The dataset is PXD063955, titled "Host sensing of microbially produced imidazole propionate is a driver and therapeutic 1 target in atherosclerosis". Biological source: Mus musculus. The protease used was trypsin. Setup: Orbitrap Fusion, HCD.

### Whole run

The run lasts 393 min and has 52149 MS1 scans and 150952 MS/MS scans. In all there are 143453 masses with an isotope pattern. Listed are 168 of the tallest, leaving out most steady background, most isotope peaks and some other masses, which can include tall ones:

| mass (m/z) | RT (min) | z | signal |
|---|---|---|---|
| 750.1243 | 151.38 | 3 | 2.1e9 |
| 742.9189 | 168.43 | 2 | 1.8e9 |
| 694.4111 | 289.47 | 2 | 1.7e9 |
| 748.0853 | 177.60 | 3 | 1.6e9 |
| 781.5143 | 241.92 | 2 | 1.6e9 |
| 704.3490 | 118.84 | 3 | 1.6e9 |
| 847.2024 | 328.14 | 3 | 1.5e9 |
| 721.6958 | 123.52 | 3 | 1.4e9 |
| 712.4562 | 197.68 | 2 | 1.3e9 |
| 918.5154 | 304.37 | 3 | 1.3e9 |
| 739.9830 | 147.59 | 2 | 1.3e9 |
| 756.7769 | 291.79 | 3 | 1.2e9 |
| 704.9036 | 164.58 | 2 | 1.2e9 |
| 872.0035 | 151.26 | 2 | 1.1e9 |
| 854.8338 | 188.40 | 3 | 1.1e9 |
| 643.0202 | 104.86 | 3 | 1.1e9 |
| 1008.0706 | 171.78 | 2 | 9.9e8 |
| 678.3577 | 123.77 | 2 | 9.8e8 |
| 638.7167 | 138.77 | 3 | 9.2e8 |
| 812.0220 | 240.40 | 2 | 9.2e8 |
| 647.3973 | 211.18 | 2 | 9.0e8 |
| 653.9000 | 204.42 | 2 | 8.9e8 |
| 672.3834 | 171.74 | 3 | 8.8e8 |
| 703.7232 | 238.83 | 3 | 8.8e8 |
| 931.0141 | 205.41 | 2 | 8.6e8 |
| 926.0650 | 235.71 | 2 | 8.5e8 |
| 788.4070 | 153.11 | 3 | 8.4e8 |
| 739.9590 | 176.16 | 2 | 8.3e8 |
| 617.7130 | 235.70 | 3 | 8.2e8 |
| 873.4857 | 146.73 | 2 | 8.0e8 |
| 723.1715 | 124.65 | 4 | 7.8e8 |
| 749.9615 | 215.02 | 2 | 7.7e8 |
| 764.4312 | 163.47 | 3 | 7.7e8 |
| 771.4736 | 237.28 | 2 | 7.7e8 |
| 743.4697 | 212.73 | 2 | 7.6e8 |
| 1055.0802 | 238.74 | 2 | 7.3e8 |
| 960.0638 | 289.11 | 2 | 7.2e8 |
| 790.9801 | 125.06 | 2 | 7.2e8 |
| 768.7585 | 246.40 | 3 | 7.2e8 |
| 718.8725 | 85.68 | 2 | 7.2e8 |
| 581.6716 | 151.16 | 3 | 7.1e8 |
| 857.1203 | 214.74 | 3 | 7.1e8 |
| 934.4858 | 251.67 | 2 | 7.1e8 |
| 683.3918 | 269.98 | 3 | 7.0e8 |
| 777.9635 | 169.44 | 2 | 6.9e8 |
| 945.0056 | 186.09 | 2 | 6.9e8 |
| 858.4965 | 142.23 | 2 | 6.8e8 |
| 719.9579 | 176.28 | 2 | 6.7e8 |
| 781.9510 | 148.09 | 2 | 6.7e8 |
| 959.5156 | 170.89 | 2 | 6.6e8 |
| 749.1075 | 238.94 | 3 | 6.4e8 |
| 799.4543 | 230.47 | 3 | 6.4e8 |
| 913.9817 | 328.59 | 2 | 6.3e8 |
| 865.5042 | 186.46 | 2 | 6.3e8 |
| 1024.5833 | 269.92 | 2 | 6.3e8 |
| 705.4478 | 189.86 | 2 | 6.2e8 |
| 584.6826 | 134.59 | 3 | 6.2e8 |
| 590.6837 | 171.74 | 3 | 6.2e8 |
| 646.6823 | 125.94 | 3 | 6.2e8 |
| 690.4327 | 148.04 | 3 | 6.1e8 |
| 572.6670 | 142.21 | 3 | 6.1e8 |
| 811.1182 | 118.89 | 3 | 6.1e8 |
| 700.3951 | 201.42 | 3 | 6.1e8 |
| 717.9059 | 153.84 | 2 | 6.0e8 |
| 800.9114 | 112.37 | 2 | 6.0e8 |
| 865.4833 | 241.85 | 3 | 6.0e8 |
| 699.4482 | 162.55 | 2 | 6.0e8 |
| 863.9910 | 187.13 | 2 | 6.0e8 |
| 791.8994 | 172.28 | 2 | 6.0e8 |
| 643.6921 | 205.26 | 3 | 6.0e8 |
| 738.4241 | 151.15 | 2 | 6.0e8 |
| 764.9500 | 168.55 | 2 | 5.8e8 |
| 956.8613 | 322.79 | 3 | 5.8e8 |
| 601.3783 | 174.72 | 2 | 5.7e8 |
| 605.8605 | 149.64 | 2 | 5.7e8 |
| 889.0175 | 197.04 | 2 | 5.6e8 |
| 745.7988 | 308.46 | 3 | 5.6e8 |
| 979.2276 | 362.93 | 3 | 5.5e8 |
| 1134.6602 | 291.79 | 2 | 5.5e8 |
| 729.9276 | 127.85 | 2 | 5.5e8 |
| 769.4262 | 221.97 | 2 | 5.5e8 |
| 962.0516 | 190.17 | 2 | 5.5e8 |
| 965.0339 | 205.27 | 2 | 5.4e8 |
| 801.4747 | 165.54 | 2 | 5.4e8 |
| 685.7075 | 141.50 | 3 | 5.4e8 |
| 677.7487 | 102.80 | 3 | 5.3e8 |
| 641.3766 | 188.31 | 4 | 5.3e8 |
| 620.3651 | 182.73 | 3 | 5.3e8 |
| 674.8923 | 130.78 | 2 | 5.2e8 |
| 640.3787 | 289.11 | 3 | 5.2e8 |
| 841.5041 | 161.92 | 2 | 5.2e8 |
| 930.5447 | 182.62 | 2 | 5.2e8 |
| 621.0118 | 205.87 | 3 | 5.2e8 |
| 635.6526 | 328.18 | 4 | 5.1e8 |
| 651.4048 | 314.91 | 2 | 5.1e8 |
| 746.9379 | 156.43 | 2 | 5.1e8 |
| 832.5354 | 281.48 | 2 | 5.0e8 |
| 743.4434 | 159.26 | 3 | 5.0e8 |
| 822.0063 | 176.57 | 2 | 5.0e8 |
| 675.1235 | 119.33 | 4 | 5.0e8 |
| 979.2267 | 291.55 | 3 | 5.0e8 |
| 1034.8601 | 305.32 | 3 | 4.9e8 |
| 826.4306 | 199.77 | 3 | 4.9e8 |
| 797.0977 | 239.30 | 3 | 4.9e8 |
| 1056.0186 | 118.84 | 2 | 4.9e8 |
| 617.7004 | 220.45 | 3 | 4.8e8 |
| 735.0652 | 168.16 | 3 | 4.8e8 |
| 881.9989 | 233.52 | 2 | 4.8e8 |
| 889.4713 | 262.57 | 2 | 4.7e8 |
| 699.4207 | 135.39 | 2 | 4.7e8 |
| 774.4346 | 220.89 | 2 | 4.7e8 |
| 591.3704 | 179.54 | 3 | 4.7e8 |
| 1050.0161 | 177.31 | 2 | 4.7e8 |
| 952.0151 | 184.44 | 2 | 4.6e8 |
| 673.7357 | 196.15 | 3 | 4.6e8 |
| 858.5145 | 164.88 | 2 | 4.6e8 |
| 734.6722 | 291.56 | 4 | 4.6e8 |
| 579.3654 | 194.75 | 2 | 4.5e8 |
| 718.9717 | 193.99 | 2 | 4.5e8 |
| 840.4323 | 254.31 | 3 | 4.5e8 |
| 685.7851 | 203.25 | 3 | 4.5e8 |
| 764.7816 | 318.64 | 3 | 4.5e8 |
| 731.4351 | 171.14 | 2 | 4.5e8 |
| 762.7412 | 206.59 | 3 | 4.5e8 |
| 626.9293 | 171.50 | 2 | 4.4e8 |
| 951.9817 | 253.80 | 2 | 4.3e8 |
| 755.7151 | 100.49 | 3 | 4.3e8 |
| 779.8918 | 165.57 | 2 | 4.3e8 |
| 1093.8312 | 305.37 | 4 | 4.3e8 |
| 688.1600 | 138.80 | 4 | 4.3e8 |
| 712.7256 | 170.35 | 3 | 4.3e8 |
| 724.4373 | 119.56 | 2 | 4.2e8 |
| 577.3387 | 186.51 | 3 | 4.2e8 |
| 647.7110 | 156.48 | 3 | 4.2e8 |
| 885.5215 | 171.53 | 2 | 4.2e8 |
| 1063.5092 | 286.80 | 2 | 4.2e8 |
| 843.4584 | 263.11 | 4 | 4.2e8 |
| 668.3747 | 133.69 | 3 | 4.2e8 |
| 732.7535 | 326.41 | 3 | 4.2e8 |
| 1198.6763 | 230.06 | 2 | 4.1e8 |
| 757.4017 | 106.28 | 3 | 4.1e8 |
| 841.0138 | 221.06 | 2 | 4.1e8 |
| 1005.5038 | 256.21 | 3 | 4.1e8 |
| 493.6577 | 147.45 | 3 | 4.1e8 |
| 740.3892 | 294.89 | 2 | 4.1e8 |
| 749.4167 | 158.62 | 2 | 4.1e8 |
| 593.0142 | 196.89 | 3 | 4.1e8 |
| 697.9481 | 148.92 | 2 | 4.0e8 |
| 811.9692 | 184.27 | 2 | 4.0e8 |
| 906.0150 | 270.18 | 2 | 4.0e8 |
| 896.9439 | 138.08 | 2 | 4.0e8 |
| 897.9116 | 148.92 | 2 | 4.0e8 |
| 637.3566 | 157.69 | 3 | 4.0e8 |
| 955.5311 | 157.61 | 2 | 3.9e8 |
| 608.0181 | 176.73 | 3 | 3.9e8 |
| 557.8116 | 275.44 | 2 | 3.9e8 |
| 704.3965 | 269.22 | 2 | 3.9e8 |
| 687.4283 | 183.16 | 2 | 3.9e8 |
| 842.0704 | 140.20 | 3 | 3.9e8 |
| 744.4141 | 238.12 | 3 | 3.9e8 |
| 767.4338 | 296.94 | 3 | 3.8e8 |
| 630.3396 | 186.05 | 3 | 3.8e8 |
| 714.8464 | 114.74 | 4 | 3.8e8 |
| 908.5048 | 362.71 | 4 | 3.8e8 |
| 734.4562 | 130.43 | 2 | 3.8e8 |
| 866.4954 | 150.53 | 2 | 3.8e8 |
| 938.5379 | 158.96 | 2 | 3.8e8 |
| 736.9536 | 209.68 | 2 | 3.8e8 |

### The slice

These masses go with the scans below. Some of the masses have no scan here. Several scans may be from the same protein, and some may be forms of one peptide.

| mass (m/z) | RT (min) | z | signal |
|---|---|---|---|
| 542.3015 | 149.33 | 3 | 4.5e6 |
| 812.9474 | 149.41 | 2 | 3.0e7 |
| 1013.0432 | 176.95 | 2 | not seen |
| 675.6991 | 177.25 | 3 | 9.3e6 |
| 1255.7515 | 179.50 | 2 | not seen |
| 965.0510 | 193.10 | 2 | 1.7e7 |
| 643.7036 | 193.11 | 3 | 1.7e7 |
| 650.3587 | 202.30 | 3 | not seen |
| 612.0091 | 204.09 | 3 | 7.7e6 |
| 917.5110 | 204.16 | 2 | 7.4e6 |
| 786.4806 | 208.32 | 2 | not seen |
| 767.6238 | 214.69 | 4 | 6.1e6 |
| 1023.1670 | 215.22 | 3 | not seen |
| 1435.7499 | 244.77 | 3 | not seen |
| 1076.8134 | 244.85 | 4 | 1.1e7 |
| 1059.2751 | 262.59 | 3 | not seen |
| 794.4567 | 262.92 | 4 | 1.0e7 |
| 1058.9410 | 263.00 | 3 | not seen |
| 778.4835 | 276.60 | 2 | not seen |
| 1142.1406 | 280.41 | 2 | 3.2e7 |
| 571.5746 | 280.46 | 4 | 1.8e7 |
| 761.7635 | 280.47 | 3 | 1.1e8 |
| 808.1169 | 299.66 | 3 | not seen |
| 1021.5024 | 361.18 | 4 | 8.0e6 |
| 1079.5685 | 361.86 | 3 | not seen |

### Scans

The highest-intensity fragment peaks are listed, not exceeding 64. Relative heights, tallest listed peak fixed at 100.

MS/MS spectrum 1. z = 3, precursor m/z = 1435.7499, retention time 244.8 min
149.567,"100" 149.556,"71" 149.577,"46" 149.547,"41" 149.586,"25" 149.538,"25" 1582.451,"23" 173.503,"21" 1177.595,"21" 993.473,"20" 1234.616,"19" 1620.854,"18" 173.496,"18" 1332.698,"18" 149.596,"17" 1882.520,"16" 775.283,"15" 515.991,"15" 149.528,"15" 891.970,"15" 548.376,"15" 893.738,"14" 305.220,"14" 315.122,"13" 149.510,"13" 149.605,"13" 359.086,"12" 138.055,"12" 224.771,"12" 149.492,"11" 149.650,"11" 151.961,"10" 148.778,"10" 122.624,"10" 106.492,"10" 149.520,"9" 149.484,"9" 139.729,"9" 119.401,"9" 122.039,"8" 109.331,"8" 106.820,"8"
Match: (tmtpro)-EEETEAAIGAPPAAPEGPETK(tmtpro)PVLMPLTEGPGAEGPR picked at isotope +1
Probability correct: 60%
Not ruled out: another sequence or form (40%)
Fragment assignments: 1620.854 (y16+), 993.473 (b6+), 1177.595 (b8+), 1234.616 (b9+)

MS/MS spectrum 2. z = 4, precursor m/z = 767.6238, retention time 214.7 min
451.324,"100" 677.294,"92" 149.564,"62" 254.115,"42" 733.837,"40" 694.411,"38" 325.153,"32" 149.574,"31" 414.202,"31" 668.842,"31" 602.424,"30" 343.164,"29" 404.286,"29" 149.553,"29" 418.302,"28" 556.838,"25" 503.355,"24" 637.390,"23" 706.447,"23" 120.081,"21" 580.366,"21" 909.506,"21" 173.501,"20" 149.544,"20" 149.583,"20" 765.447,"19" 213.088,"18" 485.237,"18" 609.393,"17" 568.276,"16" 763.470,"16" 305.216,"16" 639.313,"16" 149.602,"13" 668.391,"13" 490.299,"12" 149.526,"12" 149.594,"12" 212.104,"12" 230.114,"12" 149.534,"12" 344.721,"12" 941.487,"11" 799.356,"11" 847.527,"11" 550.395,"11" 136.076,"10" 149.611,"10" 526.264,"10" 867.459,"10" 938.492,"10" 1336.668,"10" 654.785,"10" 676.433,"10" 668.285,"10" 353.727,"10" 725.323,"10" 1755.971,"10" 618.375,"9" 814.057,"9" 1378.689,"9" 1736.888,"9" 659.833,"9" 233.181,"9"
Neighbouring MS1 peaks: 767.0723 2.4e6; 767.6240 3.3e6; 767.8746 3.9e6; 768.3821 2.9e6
Match: (ac)-AASAAATAAASAATAASAASGSPGSGEGSAGGEK(tmtpro)
Probability correct: 90%
Fragment assignments: 451.324 (y1+), 580.366 (y2+), 637.390 (y3+), 694.411 (y4+), 765.447 (y5+), 909.506 (y7+), 1336.668 (y12+), 668.842 (y12++), 343.164 (b4+), 414.202 (b5+), 485.237 (b6+), 659.833 (y12-H2O++), 254.115 (b3-H2O+), 325.153 (b4-H2O+), 568.276 (b7-H2O+), 639.313 (b8-H2O+), 212.104 (internal ASA-H2O), 230.114 (internal ASA), 305.216 (tag ion)

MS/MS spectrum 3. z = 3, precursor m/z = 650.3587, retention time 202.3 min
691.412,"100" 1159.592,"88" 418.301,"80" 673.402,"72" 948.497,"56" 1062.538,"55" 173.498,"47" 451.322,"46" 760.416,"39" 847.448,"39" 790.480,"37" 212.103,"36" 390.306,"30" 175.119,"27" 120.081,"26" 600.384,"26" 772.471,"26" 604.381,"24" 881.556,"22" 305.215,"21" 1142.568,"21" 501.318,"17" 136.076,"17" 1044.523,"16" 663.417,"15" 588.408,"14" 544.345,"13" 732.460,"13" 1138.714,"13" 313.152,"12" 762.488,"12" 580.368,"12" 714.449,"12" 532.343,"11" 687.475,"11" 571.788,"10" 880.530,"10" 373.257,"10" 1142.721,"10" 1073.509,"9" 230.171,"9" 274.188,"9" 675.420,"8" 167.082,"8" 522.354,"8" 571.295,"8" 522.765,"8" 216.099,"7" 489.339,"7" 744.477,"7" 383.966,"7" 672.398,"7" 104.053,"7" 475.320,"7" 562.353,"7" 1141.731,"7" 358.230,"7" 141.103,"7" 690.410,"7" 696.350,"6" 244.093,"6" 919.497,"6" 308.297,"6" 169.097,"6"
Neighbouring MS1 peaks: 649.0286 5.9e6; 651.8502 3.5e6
Match: (tmtpro)-IWSVPNTSC(cam)VQVVR
Probability correct: 99%
Fragment assignments: 175.119 (y1+), 274.188 (y2+), 373.257 (y3+), 501.318 (y4+), 600.384 (y5+), 760.416 (y6+), 847.448 (y7+), 948.497 (y8+), 1062.538 (y9+), 1159.592 (y10+), 418.301 (b1+), 604.381 (b2+), 691.412 (b3+), 790.480 (b4+), 1044.523 (y9-H2O+), 522.765 (y9-H2O++), 1142.568 (y10-NH3+), 571.295 (y10-H2O++), 571.788 (y10-NH3++), 673.402 (b3-H2O+), 772.471 (b4-H2O+), 390.306 (a1+), 663.417 (a3+), 762.488 (a4+), 212.103 (internal PN), 216.099 (internal NT), 313.152 (internal PNT), 305.215 (tag ion)

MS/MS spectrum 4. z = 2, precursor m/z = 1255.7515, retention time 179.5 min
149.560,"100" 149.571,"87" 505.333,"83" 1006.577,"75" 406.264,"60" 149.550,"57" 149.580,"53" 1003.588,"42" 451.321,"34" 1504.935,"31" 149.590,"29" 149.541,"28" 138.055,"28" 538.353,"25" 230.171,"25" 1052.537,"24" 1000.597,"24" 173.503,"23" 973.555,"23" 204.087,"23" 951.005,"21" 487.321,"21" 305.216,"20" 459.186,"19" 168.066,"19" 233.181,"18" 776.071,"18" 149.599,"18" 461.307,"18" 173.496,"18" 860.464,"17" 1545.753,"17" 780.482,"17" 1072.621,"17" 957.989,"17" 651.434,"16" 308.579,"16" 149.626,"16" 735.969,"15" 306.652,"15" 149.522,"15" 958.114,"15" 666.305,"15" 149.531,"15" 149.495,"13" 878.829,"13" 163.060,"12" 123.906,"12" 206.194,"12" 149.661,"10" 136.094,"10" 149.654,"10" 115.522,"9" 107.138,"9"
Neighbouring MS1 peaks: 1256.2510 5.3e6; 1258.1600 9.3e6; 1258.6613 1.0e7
Match: (tmtpro)-TVPEELVK(tmtpro)PEELSK(tmtpro)
Probability correct: 99%
Fragment assignments: 451.321 (y1+), 538.353 (y2+), 651.434 (y3+), 780.482 (y4+), 1006.577 (y6+), 1003.588 (y12++), 406.264 (b1+), 505.333 (b2+), 860.464 (b5+), 973.555 (b6+), 1072.621 (b7+), 1504.935 (b8+), 487.321 (b2-H2O+), 1000.597 (internal PEELVK(tmtpro)), 305.216 (tag ion)

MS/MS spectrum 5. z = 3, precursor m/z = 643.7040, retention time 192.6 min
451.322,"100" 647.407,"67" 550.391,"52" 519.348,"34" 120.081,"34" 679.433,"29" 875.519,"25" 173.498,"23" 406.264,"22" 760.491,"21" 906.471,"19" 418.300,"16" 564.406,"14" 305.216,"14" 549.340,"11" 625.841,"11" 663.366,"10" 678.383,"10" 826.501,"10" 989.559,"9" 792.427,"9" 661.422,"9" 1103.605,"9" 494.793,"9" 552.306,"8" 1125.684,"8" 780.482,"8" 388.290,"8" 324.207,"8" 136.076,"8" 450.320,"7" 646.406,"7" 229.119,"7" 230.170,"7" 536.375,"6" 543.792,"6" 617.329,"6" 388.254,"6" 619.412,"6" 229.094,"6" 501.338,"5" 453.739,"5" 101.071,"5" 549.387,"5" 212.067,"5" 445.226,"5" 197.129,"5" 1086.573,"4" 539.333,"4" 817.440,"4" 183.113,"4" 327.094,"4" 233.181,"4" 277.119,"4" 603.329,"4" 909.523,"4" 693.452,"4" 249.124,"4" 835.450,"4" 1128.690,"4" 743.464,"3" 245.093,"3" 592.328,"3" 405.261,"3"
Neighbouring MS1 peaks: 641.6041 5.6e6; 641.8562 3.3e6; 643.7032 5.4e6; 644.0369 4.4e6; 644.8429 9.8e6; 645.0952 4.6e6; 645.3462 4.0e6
Match: (tmtpro)-TLQLDNNFEVK(tmtpro)
Probability correct: 99%
Fragment assignments: 451.322 (y1+), 550.391 (y2+), 679.433 (y3+), 826.501 (y4+), 406.264 (b1+), 519.348 (b2+), 647.407 (b3+), 760.491 (b4+), 875.519 (b5+), 989.559 (b6+), 1103.605 (b7+), 661.422 (y3-H2O+), 501.338 (b2-H2O+), 743.464 (b4-NH3+), 1086.573 (b7-NH3+), 619.412 (a3+), 229.094 (internal NN), 229.119 (internal LD), 249.124 (internal FE-CO), 277.119 (internal FE), 101.071 (immonium Q), 120.081 (immonium F), 305.216 (tag ion)

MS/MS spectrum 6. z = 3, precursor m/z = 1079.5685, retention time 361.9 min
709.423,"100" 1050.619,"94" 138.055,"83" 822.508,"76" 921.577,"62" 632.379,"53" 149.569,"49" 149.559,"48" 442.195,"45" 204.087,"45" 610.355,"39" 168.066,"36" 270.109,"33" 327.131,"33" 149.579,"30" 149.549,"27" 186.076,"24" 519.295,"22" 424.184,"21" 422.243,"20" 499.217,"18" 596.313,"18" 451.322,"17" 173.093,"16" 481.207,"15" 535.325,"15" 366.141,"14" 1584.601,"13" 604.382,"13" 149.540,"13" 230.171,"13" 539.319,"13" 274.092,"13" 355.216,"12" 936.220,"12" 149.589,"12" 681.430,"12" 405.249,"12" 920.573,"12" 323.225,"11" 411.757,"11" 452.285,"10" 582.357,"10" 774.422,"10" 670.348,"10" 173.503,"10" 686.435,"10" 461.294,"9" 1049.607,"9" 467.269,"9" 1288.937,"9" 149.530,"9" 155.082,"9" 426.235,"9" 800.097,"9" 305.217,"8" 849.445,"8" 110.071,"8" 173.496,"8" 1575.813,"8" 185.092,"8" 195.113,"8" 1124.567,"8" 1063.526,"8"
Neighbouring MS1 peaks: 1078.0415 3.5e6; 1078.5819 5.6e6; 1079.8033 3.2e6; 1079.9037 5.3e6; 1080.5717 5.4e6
Match: (tmtpro)-FSAVLVEPPPLNLPSAGLSSQELSGPGDGP
Probability correct: 90%
Fragment assignments: 173.093 (y2+), 442.195 (y5+), 499.217 (y6+), 452.285 (b1+), 539.319 (b2+), 610.355 (b3+), 709.423 (b4+), 822.508 (b5+), 921.577 (b6+), 1050.619 (b7+), 155.082 (y2-H2O+), 270.109 (y3-H2O+), 327.131 (y4-H2O+), 424.184 (y5-H2O+), 481.207 (y6-H2O+), 582.357 (a3+), 681.430 (a4+), 185.092 (internal PS), 195.113 (internal PP), 405.249 (internal PPPL), 422.243 (internal PPLN), 426.235 (internal PSAGL), 519.295 (internal PPPLN), 535.325 (internal PPLNL), 632.379 (internal PPPLNL), 305.217 (tag ion)

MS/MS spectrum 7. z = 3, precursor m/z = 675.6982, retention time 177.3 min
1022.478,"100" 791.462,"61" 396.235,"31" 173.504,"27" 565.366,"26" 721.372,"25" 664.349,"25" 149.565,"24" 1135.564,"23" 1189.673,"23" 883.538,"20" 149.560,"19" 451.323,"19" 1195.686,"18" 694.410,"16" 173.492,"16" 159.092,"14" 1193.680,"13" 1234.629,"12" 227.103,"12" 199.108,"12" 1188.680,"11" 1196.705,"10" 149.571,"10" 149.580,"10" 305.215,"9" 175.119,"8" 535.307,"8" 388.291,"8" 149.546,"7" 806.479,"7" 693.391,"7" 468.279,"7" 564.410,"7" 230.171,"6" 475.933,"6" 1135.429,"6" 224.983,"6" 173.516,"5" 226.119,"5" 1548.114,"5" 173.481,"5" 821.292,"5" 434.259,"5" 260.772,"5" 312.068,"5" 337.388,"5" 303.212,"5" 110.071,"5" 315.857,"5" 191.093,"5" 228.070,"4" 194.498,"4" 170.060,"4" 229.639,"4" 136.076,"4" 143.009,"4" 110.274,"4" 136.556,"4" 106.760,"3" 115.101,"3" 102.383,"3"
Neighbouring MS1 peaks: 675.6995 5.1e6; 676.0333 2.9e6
Match: (tmtpro)-ETEGWDIVPENK(tmtpro)
Probability correct: 99%
Fragment assignments: 451.323 (y1+), 565.366 (y2+), 694.410 (y3+), 791.462 (y4+), 396.235 (y4++), 434.259 (b1+), 535.307 (b2+), 664.349 (b3+), 721.372 (b4+), 1022.478 (b6+), 1135.564 (b7+), 1234.629 (b8+), 199.108 (internal PE-CO), 227.103 (internal PE), 159.092 (immonium W), 305.215 (tag ion)

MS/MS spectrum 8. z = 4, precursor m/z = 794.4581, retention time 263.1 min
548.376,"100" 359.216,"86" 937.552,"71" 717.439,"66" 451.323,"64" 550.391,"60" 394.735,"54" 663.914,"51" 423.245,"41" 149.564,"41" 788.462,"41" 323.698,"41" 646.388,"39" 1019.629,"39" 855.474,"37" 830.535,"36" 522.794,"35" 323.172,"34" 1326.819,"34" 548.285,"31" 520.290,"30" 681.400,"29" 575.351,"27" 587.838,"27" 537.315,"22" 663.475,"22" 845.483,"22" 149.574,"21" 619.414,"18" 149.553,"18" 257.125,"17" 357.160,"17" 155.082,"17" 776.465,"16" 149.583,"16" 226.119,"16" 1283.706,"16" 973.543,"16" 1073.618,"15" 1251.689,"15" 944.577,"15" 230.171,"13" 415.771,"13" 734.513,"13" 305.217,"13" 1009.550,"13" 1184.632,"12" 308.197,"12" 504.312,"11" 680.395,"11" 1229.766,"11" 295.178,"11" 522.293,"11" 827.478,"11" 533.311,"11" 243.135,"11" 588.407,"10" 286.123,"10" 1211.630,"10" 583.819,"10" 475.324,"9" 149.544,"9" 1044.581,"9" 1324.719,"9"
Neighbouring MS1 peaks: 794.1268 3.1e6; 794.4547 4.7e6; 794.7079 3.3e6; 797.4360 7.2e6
Match: (tmtpro)-GAAAAAAGQAGTVPPGAPGAPPLPGMAIVK(tmtpro)
Probability correct: 99%
Fragment assignments: 451.323 (y1+), 550.391 (y2+), 663.475 (y3+), 734.513 (y4+), 1019.629 (y7+), 1229.766 (y9+), 1326.819 (y10+), 663.914 (y10++), 776.465 (y13++), 937.552 (y17++), 504.312 (b3+), 575.351 (b4+), 646.388 (b5+), 788.462 (b7+), 845.483 (b8+), 973.543 (b9+), 1044.581 (b10+), 827.478 (b8-H2O+), 1184.632 (b12-H2O+), 1283.706 (b13-H2O+), 226.119 (internal PGA), 257.125 (internal AGQ), 286.123 (internal PGM), 308.197 (internal PPL), 323.172 (internal PPGA), 357.160 (internal PGMA), 533.311 (internal PGAPPL), 305.217 (tag ion)

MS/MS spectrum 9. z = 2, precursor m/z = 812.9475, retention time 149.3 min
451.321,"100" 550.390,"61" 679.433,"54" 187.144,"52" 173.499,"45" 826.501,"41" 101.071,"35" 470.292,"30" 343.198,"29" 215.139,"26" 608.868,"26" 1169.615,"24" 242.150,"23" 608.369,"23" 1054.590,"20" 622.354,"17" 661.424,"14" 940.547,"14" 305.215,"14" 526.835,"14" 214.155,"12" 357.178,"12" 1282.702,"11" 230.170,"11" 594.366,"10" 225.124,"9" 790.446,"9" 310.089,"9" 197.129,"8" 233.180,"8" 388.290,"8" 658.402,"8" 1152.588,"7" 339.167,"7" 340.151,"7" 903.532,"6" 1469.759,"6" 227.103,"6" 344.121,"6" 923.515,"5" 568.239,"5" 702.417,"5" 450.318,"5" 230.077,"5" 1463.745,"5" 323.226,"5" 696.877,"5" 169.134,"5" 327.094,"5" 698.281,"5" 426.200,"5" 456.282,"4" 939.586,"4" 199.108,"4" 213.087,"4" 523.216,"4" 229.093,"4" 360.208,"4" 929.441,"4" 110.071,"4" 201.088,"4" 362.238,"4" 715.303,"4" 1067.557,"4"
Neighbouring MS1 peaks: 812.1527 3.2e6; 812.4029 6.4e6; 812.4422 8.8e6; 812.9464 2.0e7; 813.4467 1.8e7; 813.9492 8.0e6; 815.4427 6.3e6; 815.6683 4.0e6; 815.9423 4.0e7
Relative to scan 5, this peptide measures about 304.21 Da lighter. Shared peaks include scan 5's y1+, y2+, y3+ and y4+. Shifted by that mass: scan 5's b2+ to 215.139, b3+ to 343.198, b4+ to 456.282.
Match: TLQLDNNFEVK(tmtpro)
Probability correct: 99%
Fragment assignments: 451.321 (y1+), 550.390 (y2+), 679.433 (y3+), 826.501 (y4+), 940.547 (y5+), 1054.590 (y6+), 1169.615 (y7+), 1282.702 (y8+), 215.139 (b2+), 343.198 (b3+), 456.282 (b4+), 661.424 (y3-H2O+), 923.515 (y5-NH3+), 1152.588 (y7-NH3+), 696.877 (y9-H2O++), 197.129 (b2-H2O+), 929.441 (b8-NH3+), 187.144 (a2+), 214.155 (internal LQ-CO), 229.093 (internal NN), 230.077 (internal DN), 242.150 (internal LQ), 344.121 (internal DNN), 357.178 (internal QLD), 101.071 (immonium Q), 305.215 (tag ion)

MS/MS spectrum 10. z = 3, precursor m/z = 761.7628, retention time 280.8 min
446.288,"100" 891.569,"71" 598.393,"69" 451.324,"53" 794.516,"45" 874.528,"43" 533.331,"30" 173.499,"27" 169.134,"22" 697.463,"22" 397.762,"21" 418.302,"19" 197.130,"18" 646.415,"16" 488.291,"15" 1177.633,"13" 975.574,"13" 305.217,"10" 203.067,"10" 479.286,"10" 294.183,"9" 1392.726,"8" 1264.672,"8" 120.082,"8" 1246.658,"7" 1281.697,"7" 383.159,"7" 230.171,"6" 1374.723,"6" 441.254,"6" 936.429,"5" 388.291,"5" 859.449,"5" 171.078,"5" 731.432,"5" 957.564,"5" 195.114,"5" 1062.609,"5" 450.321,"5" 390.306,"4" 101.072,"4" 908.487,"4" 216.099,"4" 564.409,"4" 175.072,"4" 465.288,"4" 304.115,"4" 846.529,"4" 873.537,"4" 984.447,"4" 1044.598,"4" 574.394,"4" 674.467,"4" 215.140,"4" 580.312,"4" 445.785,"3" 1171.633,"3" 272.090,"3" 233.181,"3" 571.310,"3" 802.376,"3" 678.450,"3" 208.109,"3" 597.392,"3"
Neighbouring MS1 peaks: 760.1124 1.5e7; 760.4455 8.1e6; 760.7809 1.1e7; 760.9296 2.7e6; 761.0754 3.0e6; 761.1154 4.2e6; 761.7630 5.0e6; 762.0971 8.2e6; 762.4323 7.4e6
Match: (tmtpro)-LDLDLTSDSQPPVFK(tmtpro)
Probability correct: 99%
Fragment assignments: 451.324 (y1+), 598.393 (y2+), 697.463 (y3+), 794.516 (y4+), 397.762 (y4++), 891.569 (y5+), 446.288 (y5++), 418.302 (b1+), 533.331 (b2+), 646.415 (b3+), 874.528 (b5+), 975.574 (b6+), 1062.609 (b7+), 1177.633 (b8+), 1264.672 (b9+), 1392.726 (b10+), 957.564 (b6-H2O+), 1044.598 (b7-H2O+), 1246.658 (b9-H2O+), 1374.723 (b10-H2O+), 390.306 (a1+), 846.529 (a5+), 169.134 (internal PV-CO), 175.072 (internal SD-CO), 195.114 (internal PP), 197.130 (internal PV), 203.067 (internal SD), 215.140 (internal LT), 216.099 (internal SQ), 294.183 (internal PPV), 304.115 (internal TSD), 441.254 (internal PPVF), 101.072 (immonium Q), 120.082 (immonium F), 305.217 (tag ion)

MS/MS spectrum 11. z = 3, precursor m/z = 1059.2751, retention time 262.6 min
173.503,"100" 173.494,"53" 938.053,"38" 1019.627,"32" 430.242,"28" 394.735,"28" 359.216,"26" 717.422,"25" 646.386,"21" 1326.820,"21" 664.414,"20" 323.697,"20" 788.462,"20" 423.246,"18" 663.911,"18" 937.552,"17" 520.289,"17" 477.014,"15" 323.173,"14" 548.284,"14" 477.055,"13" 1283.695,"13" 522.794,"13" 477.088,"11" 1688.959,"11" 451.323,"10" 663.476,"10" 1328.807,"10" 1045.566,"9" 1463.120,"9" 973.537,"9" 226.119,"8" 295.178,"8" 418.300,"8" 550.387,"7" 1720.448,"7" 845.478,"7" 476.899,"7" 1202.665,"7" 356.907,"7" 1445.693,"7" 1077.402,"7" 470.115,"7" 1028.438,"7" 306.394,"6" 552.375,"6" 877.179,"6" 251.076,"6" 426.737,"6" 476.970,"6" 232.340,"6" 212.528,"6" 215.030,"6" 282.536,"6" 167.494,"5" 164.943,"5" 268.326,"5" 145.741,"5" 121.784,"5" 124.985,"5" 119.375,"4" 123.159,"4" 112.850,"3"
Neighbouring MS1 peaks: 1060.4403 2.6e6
Match: (tmtpro)-GAAAAAAGQAGTVPPGAPGAPPLPGMAIVK(tmtpro) picked at isotope +1
Probability correct: 90%
Fragment assignments: 451.323 (y1+), 550.387 (y2+), 663.476 (y3+), 1019.627 (y7+), 1326.820 (y10+), 663.911 (y10++), 937.552 (y17++), 646.386 (b5+), 717.422 (b6+), 788.462 (b7+), 845.478 (b8+), 973.537 (b9+), 1202.665 (b12+), 1283.695 (b13-H2O+), 226.119 (internal PGA), 323.173 (internal PPGA), 664.414 (y10++ 13C), 938.053 (y17++ 13C)

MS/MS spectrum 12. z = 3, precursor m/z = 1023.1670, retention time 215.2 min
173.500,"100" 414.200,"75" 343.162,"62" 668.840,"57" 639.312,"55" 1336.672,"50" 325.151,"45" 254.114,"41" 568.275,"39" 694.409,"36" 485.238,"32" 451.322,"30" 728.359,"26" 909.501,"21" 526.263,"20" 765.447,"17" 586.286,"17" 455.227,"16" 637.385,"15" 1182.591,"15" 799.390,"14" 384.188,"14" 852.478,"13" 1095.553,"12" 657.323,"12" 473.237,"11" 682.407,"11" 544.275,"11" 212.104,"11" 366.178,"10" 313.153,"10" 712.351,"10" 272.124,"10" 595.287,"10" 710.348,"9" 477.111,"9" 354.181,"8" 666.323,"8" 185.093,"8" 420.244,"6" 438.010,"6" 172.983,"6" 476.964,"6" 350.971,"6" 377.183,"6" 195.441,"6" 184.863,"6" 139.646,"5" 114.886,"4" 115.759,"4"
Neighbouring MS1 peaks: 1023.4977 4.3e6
The same neutral mass as scan 2, in a different charge state and at about the same time. Recurring here: that scan's b6+, y1+, y3+, y4+, y5+, y7+, y12+ and y12++.
Match: (ac)-AASAAATAAASAATAASAASGSPGSGEGSAGGEK(tmtpro)
Probability correct: 99%
Fragment assignments: 451.322 (y1+), 637.385 (y3+), 694.409 (y4+), 765.447 (y5+), 852.478 (y6+), 909.501 (y7+), 1182.591 (y10+), 1336.672 (y12+), 668.840 (y12++), 712.351 (y13++), 185.093 (b2+), 272.124 (b3+), 343.162 (b4+), 414.200 (b5+), 485.238 (b6+), 586.286 (b7+), 657.323 (b8+), 728.359 (b9+), 799.390 (b10+), 254.114 (b3-H2O+), 325.151 (b4-H2O+), 568.275 (b7-H2O+), 639.312 (b8-H2O+), 710.348 (b9-H2O+)

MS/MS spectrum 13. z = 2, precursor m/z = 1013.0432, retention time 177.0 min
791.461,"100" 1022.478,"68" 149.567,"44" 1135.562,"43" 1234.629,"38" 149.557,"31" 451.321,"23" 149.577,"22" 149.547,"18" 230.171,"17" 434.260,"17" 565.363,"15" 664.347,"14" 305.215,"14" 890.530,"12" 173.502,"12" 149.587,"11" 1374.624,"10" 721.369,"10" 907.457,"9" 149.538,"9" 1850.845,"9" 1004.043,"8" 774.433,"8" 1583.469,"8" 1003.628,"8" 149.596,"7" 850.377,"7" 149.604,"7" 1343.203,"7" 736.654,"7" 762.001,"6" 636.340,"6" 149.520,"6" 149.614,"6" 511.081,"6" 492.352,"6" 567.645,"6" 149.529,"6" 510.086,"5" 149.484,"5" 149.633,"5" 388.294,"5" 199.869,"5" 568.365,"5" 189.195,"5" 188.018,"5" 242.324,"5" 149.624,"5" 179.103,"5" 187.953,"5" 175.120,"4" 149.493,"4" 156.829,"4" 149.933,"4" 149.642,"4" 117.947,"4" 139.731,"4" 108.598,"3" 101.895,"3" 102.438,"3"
The same neutral mass as scan 7, at another charge and at about the same time. Shared peaks include scan 7's b3+, b4+, b6+, b7+, b8+, y1+, y2+ and y4+.
Match: (tmtpro)-ETEGWDIVPENK(tmtpro)
Probability correct: 99%
Fragment assignments: 451.321 (y1+), 565.363 (y2+), 791.461 (y4+), 890.530 (y5+), 1003.628 (y6+), 434.260 (b1+), 664.347 (b3+), 721.369 (b4+), 907.457 (b5+), 1022.478 (b6+), 1135.562 (b7+), 1234.629 (b8+), 774.433 (y4-NH3+), 1004.043 (p-H2O++), 305.215 (tag ion)

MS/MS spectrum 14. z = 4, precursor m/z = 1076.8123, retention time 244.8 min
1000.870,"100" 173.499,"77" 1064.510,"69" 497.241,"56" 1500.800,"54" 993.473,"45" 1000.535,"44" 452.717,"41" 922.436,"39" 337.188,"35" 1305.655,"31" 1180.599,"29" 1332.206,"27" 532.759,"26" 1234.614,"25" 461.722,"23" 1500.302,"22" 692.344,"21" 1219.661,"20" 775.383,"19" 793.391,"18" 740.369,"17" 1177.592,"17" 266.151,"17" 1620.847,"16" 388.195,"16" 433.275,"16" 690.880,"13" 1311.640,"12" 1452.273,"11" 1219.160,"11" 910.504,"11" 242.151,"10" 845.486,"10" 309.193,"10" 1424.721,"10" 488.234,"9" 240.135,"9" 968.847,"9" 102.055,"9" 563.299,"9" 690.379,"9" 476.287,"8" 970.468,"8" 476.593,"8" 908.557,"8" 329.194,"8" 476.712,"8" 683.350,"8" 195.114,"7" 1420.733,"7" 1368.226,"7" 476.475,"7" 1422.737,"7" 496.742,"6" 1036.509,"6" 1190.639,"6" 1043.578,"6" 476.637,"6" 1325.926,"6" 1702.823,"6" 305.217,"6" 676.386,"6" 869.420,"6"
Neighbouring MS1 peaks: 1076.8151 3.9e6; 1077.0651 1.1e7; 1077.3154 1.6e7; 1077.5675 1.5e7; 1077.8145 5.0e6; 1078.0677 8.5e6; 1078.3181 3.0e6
Match: (tmtpro)-EEETEAAIGAPPAAPEGPETK(tmtpro)PVLMPLTEGPGAEGPR
Probability correct: 99%
Fragment assignments: 329.194 (y3+), 683.350 (y7+), 740.369 (y8+), 869.420 (y9+), 970.468 (y10+), 1180.599 (y12+), 1311.640 (y13+), 1424.721 (y14+), 1620.847 (y16+), 1219.160 (y21++), 1332.206 (y23++), 1500.302 (y27++), 1000.535 (y27+++), 563.299 (b2+), 692.344 (b3+), 793.391 (b4+), 922.436 (b5+), 993.473 (b6+), 1064.510 (b7+), 1177.592 (b8+), 1234.614 (b9+), 1305.655 (b10+), 775.383 (b4-H2O+), 1036.509 (a7+), 195.114 (internal PP), 240.135 (internal PAA), 242.151 (internal AIG), 266.151 (internal APP), 337.188 (internal APPA), 102.055 (immonium E), 305.217 (tag ion), 1000.870 (y27+++ 13C), 1219.661 (y21++ 13C), 1500.800 (y27++ 13C)

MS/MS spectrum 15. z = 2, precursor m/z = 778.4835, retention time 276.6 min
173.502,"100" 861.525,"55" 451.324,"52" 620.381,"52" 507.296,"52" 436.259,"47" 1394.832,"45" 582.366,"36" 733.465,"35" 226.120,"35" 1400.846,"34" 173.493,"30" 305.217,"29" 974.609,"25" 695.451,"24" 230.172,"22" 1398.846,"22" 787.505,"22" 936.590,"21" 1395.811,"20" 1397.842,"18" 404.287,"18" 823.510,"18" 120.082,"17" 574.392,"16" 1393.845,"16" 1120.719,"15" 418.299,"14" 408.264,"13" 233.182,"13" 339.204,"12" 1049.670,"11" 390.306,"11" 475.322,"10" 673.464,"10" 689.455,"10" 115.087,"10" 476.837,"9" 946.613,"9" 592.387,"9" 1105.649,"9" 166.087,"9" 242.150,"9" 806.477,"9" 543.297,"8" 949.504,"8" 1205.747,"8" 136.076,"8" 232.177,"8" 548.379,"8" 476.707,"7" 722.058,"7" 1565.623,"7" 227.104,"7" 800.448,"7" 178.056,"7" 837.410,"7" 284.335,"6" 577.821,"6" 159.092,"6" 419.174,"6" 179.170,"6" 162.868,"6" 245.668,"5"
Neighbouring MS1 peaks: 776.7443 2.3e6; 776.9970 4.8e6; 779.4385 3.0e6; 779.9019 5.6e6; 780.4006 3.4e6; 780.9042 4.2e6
Match: (tmtpro)-MAILQIMK(tmtpro)
Probability correct: 99%
Fragment assignments: 451.324 (y1+), 582.366 (y2+), 695.451 (y3+), 823.510 (y4+), 936.590 (y5+), 1049.670 (y6+), 1120.719 (y7+), 436.259 (b1+), 507.296 (b2+), 620.381 (b3+), 733.465 (b4+), 861.525 (b5+), 974.609 (b6+), 1105.649 (b7+), 806.477 (y4-NH3+), 408.264 (a1+), 592.387 (a3+), 946.613 (a6+), 242.150 (internal LQ), 305.217 (tag ion)

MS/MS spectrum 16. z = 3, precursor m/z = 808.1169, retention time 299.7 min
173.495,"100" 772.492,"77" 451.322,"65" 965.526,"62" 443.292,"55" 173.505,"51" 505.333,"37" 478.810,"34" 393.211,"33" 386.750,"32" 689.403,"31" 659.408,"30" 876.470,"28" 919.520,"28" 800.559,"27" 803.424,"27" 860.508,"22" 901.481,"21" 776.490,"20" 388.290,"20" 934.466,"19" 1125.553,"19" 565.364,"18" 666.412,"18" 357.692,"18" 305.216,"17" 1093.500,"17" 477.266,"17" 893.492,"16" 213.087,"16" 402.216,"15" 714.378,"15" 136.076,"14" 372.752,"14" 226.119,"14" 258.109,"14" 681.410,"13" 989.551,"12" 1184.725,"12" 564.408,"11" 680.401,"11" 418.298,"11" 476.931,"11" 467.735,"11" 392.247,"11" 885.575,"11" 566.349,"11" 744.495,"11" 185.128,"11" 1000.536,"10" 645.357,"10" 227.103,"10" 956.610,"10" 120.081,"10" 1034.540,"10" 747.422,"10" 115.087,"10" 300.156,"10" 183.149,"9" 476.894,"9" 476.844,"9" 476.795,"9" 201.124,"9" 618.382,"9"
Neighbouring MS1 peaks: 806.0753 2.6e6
Match: (tmtpro)-SIPGILALDLC(cam)PSDTNK(tmtpro)
Probability correct: 90%
Fragment assignments: 451.322 (y1+), 565.364 (y2+), 666.412 (y3+), 965.526 (y6+), 1125.553 (y7+), 392.247 (b1+), 505.333 (b2+), 659.408 (b4+), 772.492 (b5+), 885.575 (b6+), 956.610 (b7+), 1184.725 (b9+), 744.495 (a5+), 300.156 (internal ALD), 305.216 (tag ion)

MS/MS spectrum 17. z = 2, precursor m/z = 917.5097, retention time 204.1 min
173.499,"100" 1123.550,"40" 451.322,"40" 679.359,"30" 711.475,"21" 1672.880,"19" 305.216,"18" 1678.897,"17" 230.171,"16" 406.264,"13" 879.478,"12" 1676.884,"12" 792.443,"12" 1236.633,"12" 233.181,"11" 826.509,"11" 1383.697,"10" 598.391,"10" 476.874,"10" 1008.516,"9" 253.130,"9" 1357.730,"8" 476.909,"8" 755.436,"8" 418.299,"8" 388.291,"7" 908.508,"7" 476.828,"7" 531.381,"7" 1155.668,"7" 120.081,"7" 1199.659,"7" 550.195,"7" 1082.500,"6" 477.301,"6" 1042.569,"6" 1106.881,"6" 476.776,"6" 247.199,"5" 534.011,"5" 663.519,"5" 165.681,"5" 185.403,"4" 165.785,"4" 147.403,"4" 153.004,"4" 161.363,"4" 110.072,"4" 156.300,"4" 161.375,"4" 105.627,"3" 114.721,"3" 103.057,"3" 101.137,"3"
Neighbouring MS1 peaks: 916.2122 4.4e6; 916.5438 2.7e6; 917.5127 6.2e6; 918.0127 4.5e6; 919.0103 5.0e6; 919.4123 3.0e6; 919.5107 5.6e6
Match: (tmtpro)-TASDLSEDLFK(tmtpro)
Probability correct: 99%
Fragment assignments: 451.322 (y1+), 598.391 (y2+), 711.475 (y3+), 826.509 (y4+), 1042.569 (y6+), 1155.668 (y7+), 1357.730 (y9+), 406.264 (b1+), 477.301 (b2+), 679.359 (b4+), 792.443 (b5+), 879.478 (b6+), 1008.516 (b7+), 1123.550 (b8+), 1236.633 (b9+), 1383.697 (b10+), 908.508 (p-H2O++), 120.081 (immonium F), 305.216 (tag ion)

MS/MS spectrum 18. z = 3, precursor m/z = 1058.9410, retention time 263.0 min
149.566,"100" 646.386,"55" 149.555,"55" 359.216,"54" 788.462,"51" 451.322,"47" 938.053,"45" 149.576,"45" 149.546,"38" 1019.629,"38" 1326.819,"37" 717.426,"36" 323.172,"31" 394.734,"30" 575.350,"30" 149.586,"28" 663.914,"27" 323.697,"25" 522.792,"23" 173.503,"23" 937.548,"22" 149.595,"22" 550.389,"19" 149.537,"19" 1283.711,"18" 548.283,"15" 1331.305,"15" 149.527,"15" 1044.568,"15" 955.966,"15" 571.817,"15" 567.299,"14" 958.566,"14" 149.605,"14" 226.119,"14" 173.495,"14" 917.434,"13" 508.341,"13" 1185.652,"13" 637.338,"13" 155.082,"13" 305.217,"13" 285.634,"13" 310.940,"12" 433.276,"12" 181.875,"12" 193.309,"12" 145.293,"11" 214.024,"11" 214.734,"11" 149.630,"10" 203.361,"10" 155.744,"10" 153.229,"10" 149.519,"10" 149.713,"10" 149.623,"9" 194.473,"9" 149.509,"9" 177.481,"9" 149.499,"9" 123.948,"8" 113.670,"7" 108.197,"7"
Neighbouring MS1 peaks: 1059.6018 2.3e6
The same neutral mass as scan 8, in a different charge state and at about the same time. Shared peaks include that scan's b5+, b7+, y1+, y2+, y7+, y10+, y10++ and y17++.
Match: (tmtpro)-GAAAAAAGQAGTVPPGAPGAPPLPGMAIVK(tmtpro)
Probability correct: 90%
Fragment assignments: 451.322 (y1+), 550.389 (y2+), 1019.629 (y7+), 1326.819 (y10+), 663.914 (y10++), 937.548 (y17++), 433.276 (b2+), 575.350 (b4+), 646.386 (b5+), 717.426 (b6+), 788.462 (b7+), 1283.711 (b13-H2O+), 226.119 (internal PGA), 323.172 (internal PPGA), 567.299 (internal PLPGMA), 305.217 (tag ion), 938.053 (y17++ 13C)

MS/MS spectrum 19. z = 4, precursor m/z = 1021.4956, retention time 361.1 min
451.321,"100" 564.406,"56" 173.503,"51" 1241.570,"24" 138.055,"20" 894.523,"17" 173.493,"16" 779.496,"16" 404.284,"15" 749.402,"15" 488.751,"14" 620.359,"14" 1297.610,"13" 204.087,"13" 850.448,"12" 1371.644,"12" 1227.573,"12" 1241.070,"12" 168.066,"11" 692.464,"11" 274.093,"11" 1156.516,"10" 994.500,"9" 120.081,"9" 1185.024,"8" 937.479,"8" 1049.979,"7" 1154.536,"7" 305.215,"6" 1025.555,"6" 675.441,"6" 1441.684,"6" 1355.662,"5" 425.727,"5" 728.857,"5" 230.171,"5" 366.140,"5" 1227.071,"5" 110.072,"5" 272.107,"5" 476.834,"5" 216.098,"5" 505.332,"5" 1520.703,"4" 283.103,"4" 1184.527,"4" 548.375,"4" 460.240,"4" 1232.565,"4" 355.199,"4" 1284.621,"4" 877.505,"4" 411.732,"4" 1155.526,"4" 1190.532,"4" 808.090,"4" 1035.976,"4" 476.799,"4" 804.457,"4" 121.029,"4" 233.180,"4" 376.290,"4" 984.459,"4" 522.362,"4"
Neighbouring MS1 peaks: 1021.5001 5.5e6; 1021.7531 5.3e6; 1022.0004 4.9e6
Match: (tmtpro)-VTDETSGC(cam)SLTC(cam)AQFHPDGLIFGTGTMDSQIK(tmtpro) picked at isotope +1
Probability correct: 50%
Not ruled out: (tmtpro)-VTDETSGC(cam)SLTC(cam)AQ(deam)FHPDGLIFGTGTMDSQIK(tmtpro) (20%); another sequence or form (30%)
The 1 Da shift has two readings: isotope or deamidation.
Fragment assignments (first sequence): 451.321 (y1+), 564.406 (y2+), 692.464 (y3+), 779.496 (y4+), 894.523 (y5+), 1025.555 (y6+), 404.284 (b1+), 505.332 (b2+), 620.359 (b3+), 749.402 (b4+), 850.448 (b5+), 937.479 (b6+), 994.500 (b7+), 1154.536 (b8+), 1241.570 (b9+), 1049.979 (b16++), 1184.527 (b19++), 1241.070 (b20++), 1297.610 (b21++), 675.441 (y3-NH3+), 877.505 (y5-NH3+), 1355.662 (y22-H2O++), 1232.565 (b20-NH3++), 1441.684 (b24-NH3++), 1520.703 (b26-NH3++), 376.290 (a1+), 216.098 (internal SQ), 110.072 (immonium H), 120.081 (immonium F), 305.215 (tag ion), 1185.024 (b19++ 13C)

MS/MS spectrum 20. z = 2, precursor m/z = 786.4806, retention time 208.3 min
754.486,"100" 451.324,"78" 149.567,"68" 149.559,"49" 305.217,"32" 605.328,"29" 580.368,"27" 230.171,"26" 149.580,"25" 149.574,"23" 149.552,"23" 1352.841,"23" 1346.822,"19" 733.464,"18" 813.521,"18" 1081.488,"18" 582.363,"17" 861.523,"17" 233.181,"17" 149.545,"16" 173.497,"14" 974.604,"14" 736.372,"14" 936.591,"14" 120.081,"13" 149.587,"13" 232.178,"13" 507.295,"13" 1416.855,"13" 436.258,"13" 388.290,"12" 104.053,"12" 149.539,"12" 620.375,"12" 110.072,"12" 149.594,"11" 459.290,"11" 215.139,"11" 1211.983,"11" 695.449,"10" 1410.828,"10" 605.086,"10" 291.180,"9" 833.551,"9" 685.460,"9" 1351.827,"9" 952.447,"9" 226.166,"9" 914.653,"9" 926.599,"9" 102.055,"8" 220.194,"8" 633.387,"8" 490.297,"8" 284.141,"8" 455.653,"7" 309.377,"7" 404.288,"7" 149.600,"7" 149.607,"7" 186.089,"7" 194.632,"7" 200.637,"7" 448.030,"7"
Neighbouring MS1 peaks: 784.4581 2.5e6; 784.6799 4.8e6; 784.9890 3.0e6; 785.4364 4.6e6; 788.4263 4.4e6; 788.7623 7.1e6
Relative to scan 15, the neutral mass is about 15.99 Da heavier. Shared peaks include scan 15's b1+, b2+, b3+, b4+, b5+, b6+ and y1+.
Match: (tmtpro)-MAILQIM(ox)K(tmtpro)
Probability correct: 99%
Fragment assignments: 451.324 (y1+), 436.258 (b1+), 507.295 (b2+), 620.375 (b3+), 733.464 (b4+), 861.523 (b5+), 974.604 (b6+), 754.486 (p-CH4SO++), 104.053 (immonium M), 305.217 (tag ion)

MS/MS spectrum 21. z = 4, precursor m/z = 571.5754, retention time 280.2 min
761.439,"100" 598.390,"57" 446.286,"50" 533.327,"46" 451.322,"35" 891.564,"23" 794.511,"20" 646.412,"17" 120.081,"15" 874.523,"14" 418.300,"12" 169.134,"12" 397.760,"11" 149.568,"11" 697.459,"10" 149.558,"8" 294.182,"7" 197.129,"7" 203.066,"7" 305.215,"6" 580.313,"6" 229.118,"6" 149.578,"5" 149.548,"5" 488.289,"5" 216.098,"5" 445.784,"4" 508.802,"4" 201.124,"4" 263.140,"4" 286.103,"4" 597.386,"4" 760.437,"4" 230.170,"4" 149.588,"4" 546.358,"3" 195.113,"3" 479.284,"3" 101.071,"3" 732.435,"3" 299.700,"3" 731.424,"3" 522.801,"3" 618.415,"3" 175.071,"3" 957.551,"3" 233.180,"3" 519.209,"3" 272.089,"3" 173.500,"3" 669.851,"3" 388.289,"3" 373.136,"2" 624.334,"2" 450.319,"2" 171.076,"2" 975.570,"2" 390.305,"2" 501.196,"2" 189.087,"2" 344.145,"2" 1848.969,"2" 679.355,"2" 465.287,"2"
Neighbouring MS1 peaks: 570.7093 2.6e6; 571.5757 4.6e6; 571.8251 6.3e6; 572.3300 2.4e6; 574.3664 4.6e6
The same neutral mass as scan 10, at another charge. Shared peaks include scan 10's b6+, y1+, y2+, y3+, y4+, y4++, y5+ and y5++.
Match: (tmtpro)-LDLDLTSDSQPPVFK(tmtpro)
Probability correct: 99%
Fragment assignments: 451.322 (y1+), 598.390 (y2+), 299.700 (y2++), 697.459 (y3+), 794.511 (y4+), 397.760 (y4++), 891.564 (y5+), 446.286 (y5++), 418.300 (b1+), 533.327 (b2+), 646.412 (b3+), 761.439 (b4+), 874.523 (b5+), 975.570 (b6+), 1848.969 (y14-NH3+), 390.305 (a1+), 618.415 (a3+), 169.134 (internal PV-CO), 171.076 (internal TS-H2O), 175.071 (internal SD-CO), 189.087 (internal TS), 195.113 (internal PP), 197.129 (internal PV), 201.124 (internal DL-CO), 203.066 (internal SD), 216.098 (internal SQ), 229.118 (internal DL), 294.182 (internal PPV), 344.145 (internal DLD), 101.071 (immonium Q), 120.081 (immonium F), 305.215 (tag ion)

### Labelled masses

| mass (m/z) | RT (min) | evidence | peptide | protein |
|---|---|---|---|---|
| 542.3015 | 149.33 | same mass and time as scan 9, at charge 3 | TLQLDNNFEVK(tmtpro) | Prpf19 |
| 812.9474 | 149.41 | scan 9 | TLQLDNNFEVK(tmtpro) | Prpf19 |
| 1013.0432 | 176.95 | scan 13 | (tmtpro)-ETEGWDIVPENK(tmtpro) | Dnpep |
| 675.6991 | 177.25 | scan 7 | (tmtpro)-ETEGWDIVPENK(tmtpro) | Dnpep |
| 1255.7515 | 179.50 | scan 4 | (tmtpro)-TVPEELVK(tmtpro)PEELSK(tmtpro) | Prpf19 |
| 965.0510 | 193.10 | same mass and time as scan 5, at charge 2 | (tmtpro)-TLQLDNNFEVK(tmtpro) | Prpf19 |
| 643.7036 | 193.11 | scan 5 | (tmtpro)-TLQLDNNFEVK(tmtpro) | Prpf19 |
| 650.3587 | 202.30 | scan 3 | (tmtpro)-IWSVPNTSC(cam)VQVVR | Prpf19 |
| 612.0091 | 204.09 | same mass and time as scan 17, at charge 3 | (tmtpro)-TASDLSEDLFK(tmtpro) | Rtf1 |
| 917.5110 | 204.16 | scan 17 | (tmtpro)-TASDLSEDLFK(tmtpro) | Rtf1 |
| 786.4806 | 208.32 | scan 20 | (tmtpro)-MAILQIM(ox)K(tmtpro) | Trim28 |
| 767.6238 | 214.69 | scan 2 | (ac)-AASAAATAAASAATAASAASGSPGSGEGSAGGEK(tmtpro) | Trim28 |
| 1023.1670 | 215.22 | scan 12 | (ac)-AASAAATAAASAATAASAASGSPGSGEGSAGGEK(tmtpro) | Trim28 |
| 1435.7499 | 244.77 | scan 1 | (tmtpro)-EEETEAAIGAPPAAPEGPETK(tmtpro)PVLMPLTEGPGAEGPR picked at isotope +1 (uncertain) | Trim28, if the peptide is right |
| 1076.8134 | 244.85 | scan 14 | (tmtpro)-EEETEAAIGAPPAAPEGPETK(tmtpro)PVLMPLTEGPGAEGPR | Trim28 |
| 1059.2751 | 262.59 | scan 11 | (tmtpro)-GAAAAAAGQAGTVPPGAPGAPPLPGMAIVK(tmtpro) picked at isotope +1 | Trim28 |
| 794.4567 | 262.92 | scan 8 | (tmtpro)-GAAAAAAGQAGTVPPGAPGAPPLPGMAIVK(tmtpro) | Trim28 |
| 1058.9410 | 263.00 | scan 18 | (tmtpro)-GAAAAAAGQAGTVPPGAPGAPPLPGMAIVK(tmtpro) | Trim28 |
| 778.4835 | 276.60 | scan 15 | (tmtpro)-MAILQIMK(tmtpro) | Trim28 |
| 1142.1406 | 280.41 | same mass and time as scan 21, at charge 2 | (tmtpro)-LDLDLTSDSQPPVFK(tmtpro) | Trim28 |
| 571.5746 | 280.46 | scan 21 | (tmtpro)-LDLDLTSDSQPPVFK(tmtpro) | Trim28 |
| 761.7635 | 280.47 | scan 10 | (tmtpro)-LDLDLTSDSQPPVFK(tmtpro) | Trim28 |
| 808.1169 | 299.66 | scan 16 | (tmtpro)-SIPGILALDLC(cam)PSDTNK(tmtpro) | Prpf19 |
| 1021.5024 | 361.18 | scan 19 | (tmtpro)-VTDETSGC(cam)SLTC(cam)AQFHPDGLIFGTGTMDSQIK(tmtpro) picked at isotope +1 (uncertain) | Prpf19, if the peptide is right |
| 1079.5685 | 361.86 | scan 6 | (tmtpro)-FSAVLVEPPPLNLPSAGLSSQELSGPGDGP | Trim28 |

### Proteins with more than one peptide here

- Scans 2, 6, 8, 10, 11, 12, 14, 15, 18, 20 and 21: 6 peptides of Transcription intermediary factor 1-beta (Trim28, Q62318). These scans cover residues 2-35, 298-305, 493-507, 525-591 and 805-834 of its 834 residues. Scan 1 may belong here too.
- Scans 3, 4, 5, 9 and 16: 4 peptides of Pre-mRNA-processing factor 19 (Prpf19, Q99KP6). These scans cover residues 193-206, 220-236, 290-303 and 429-439 of its 504 residues. Scan 19 may belong here too.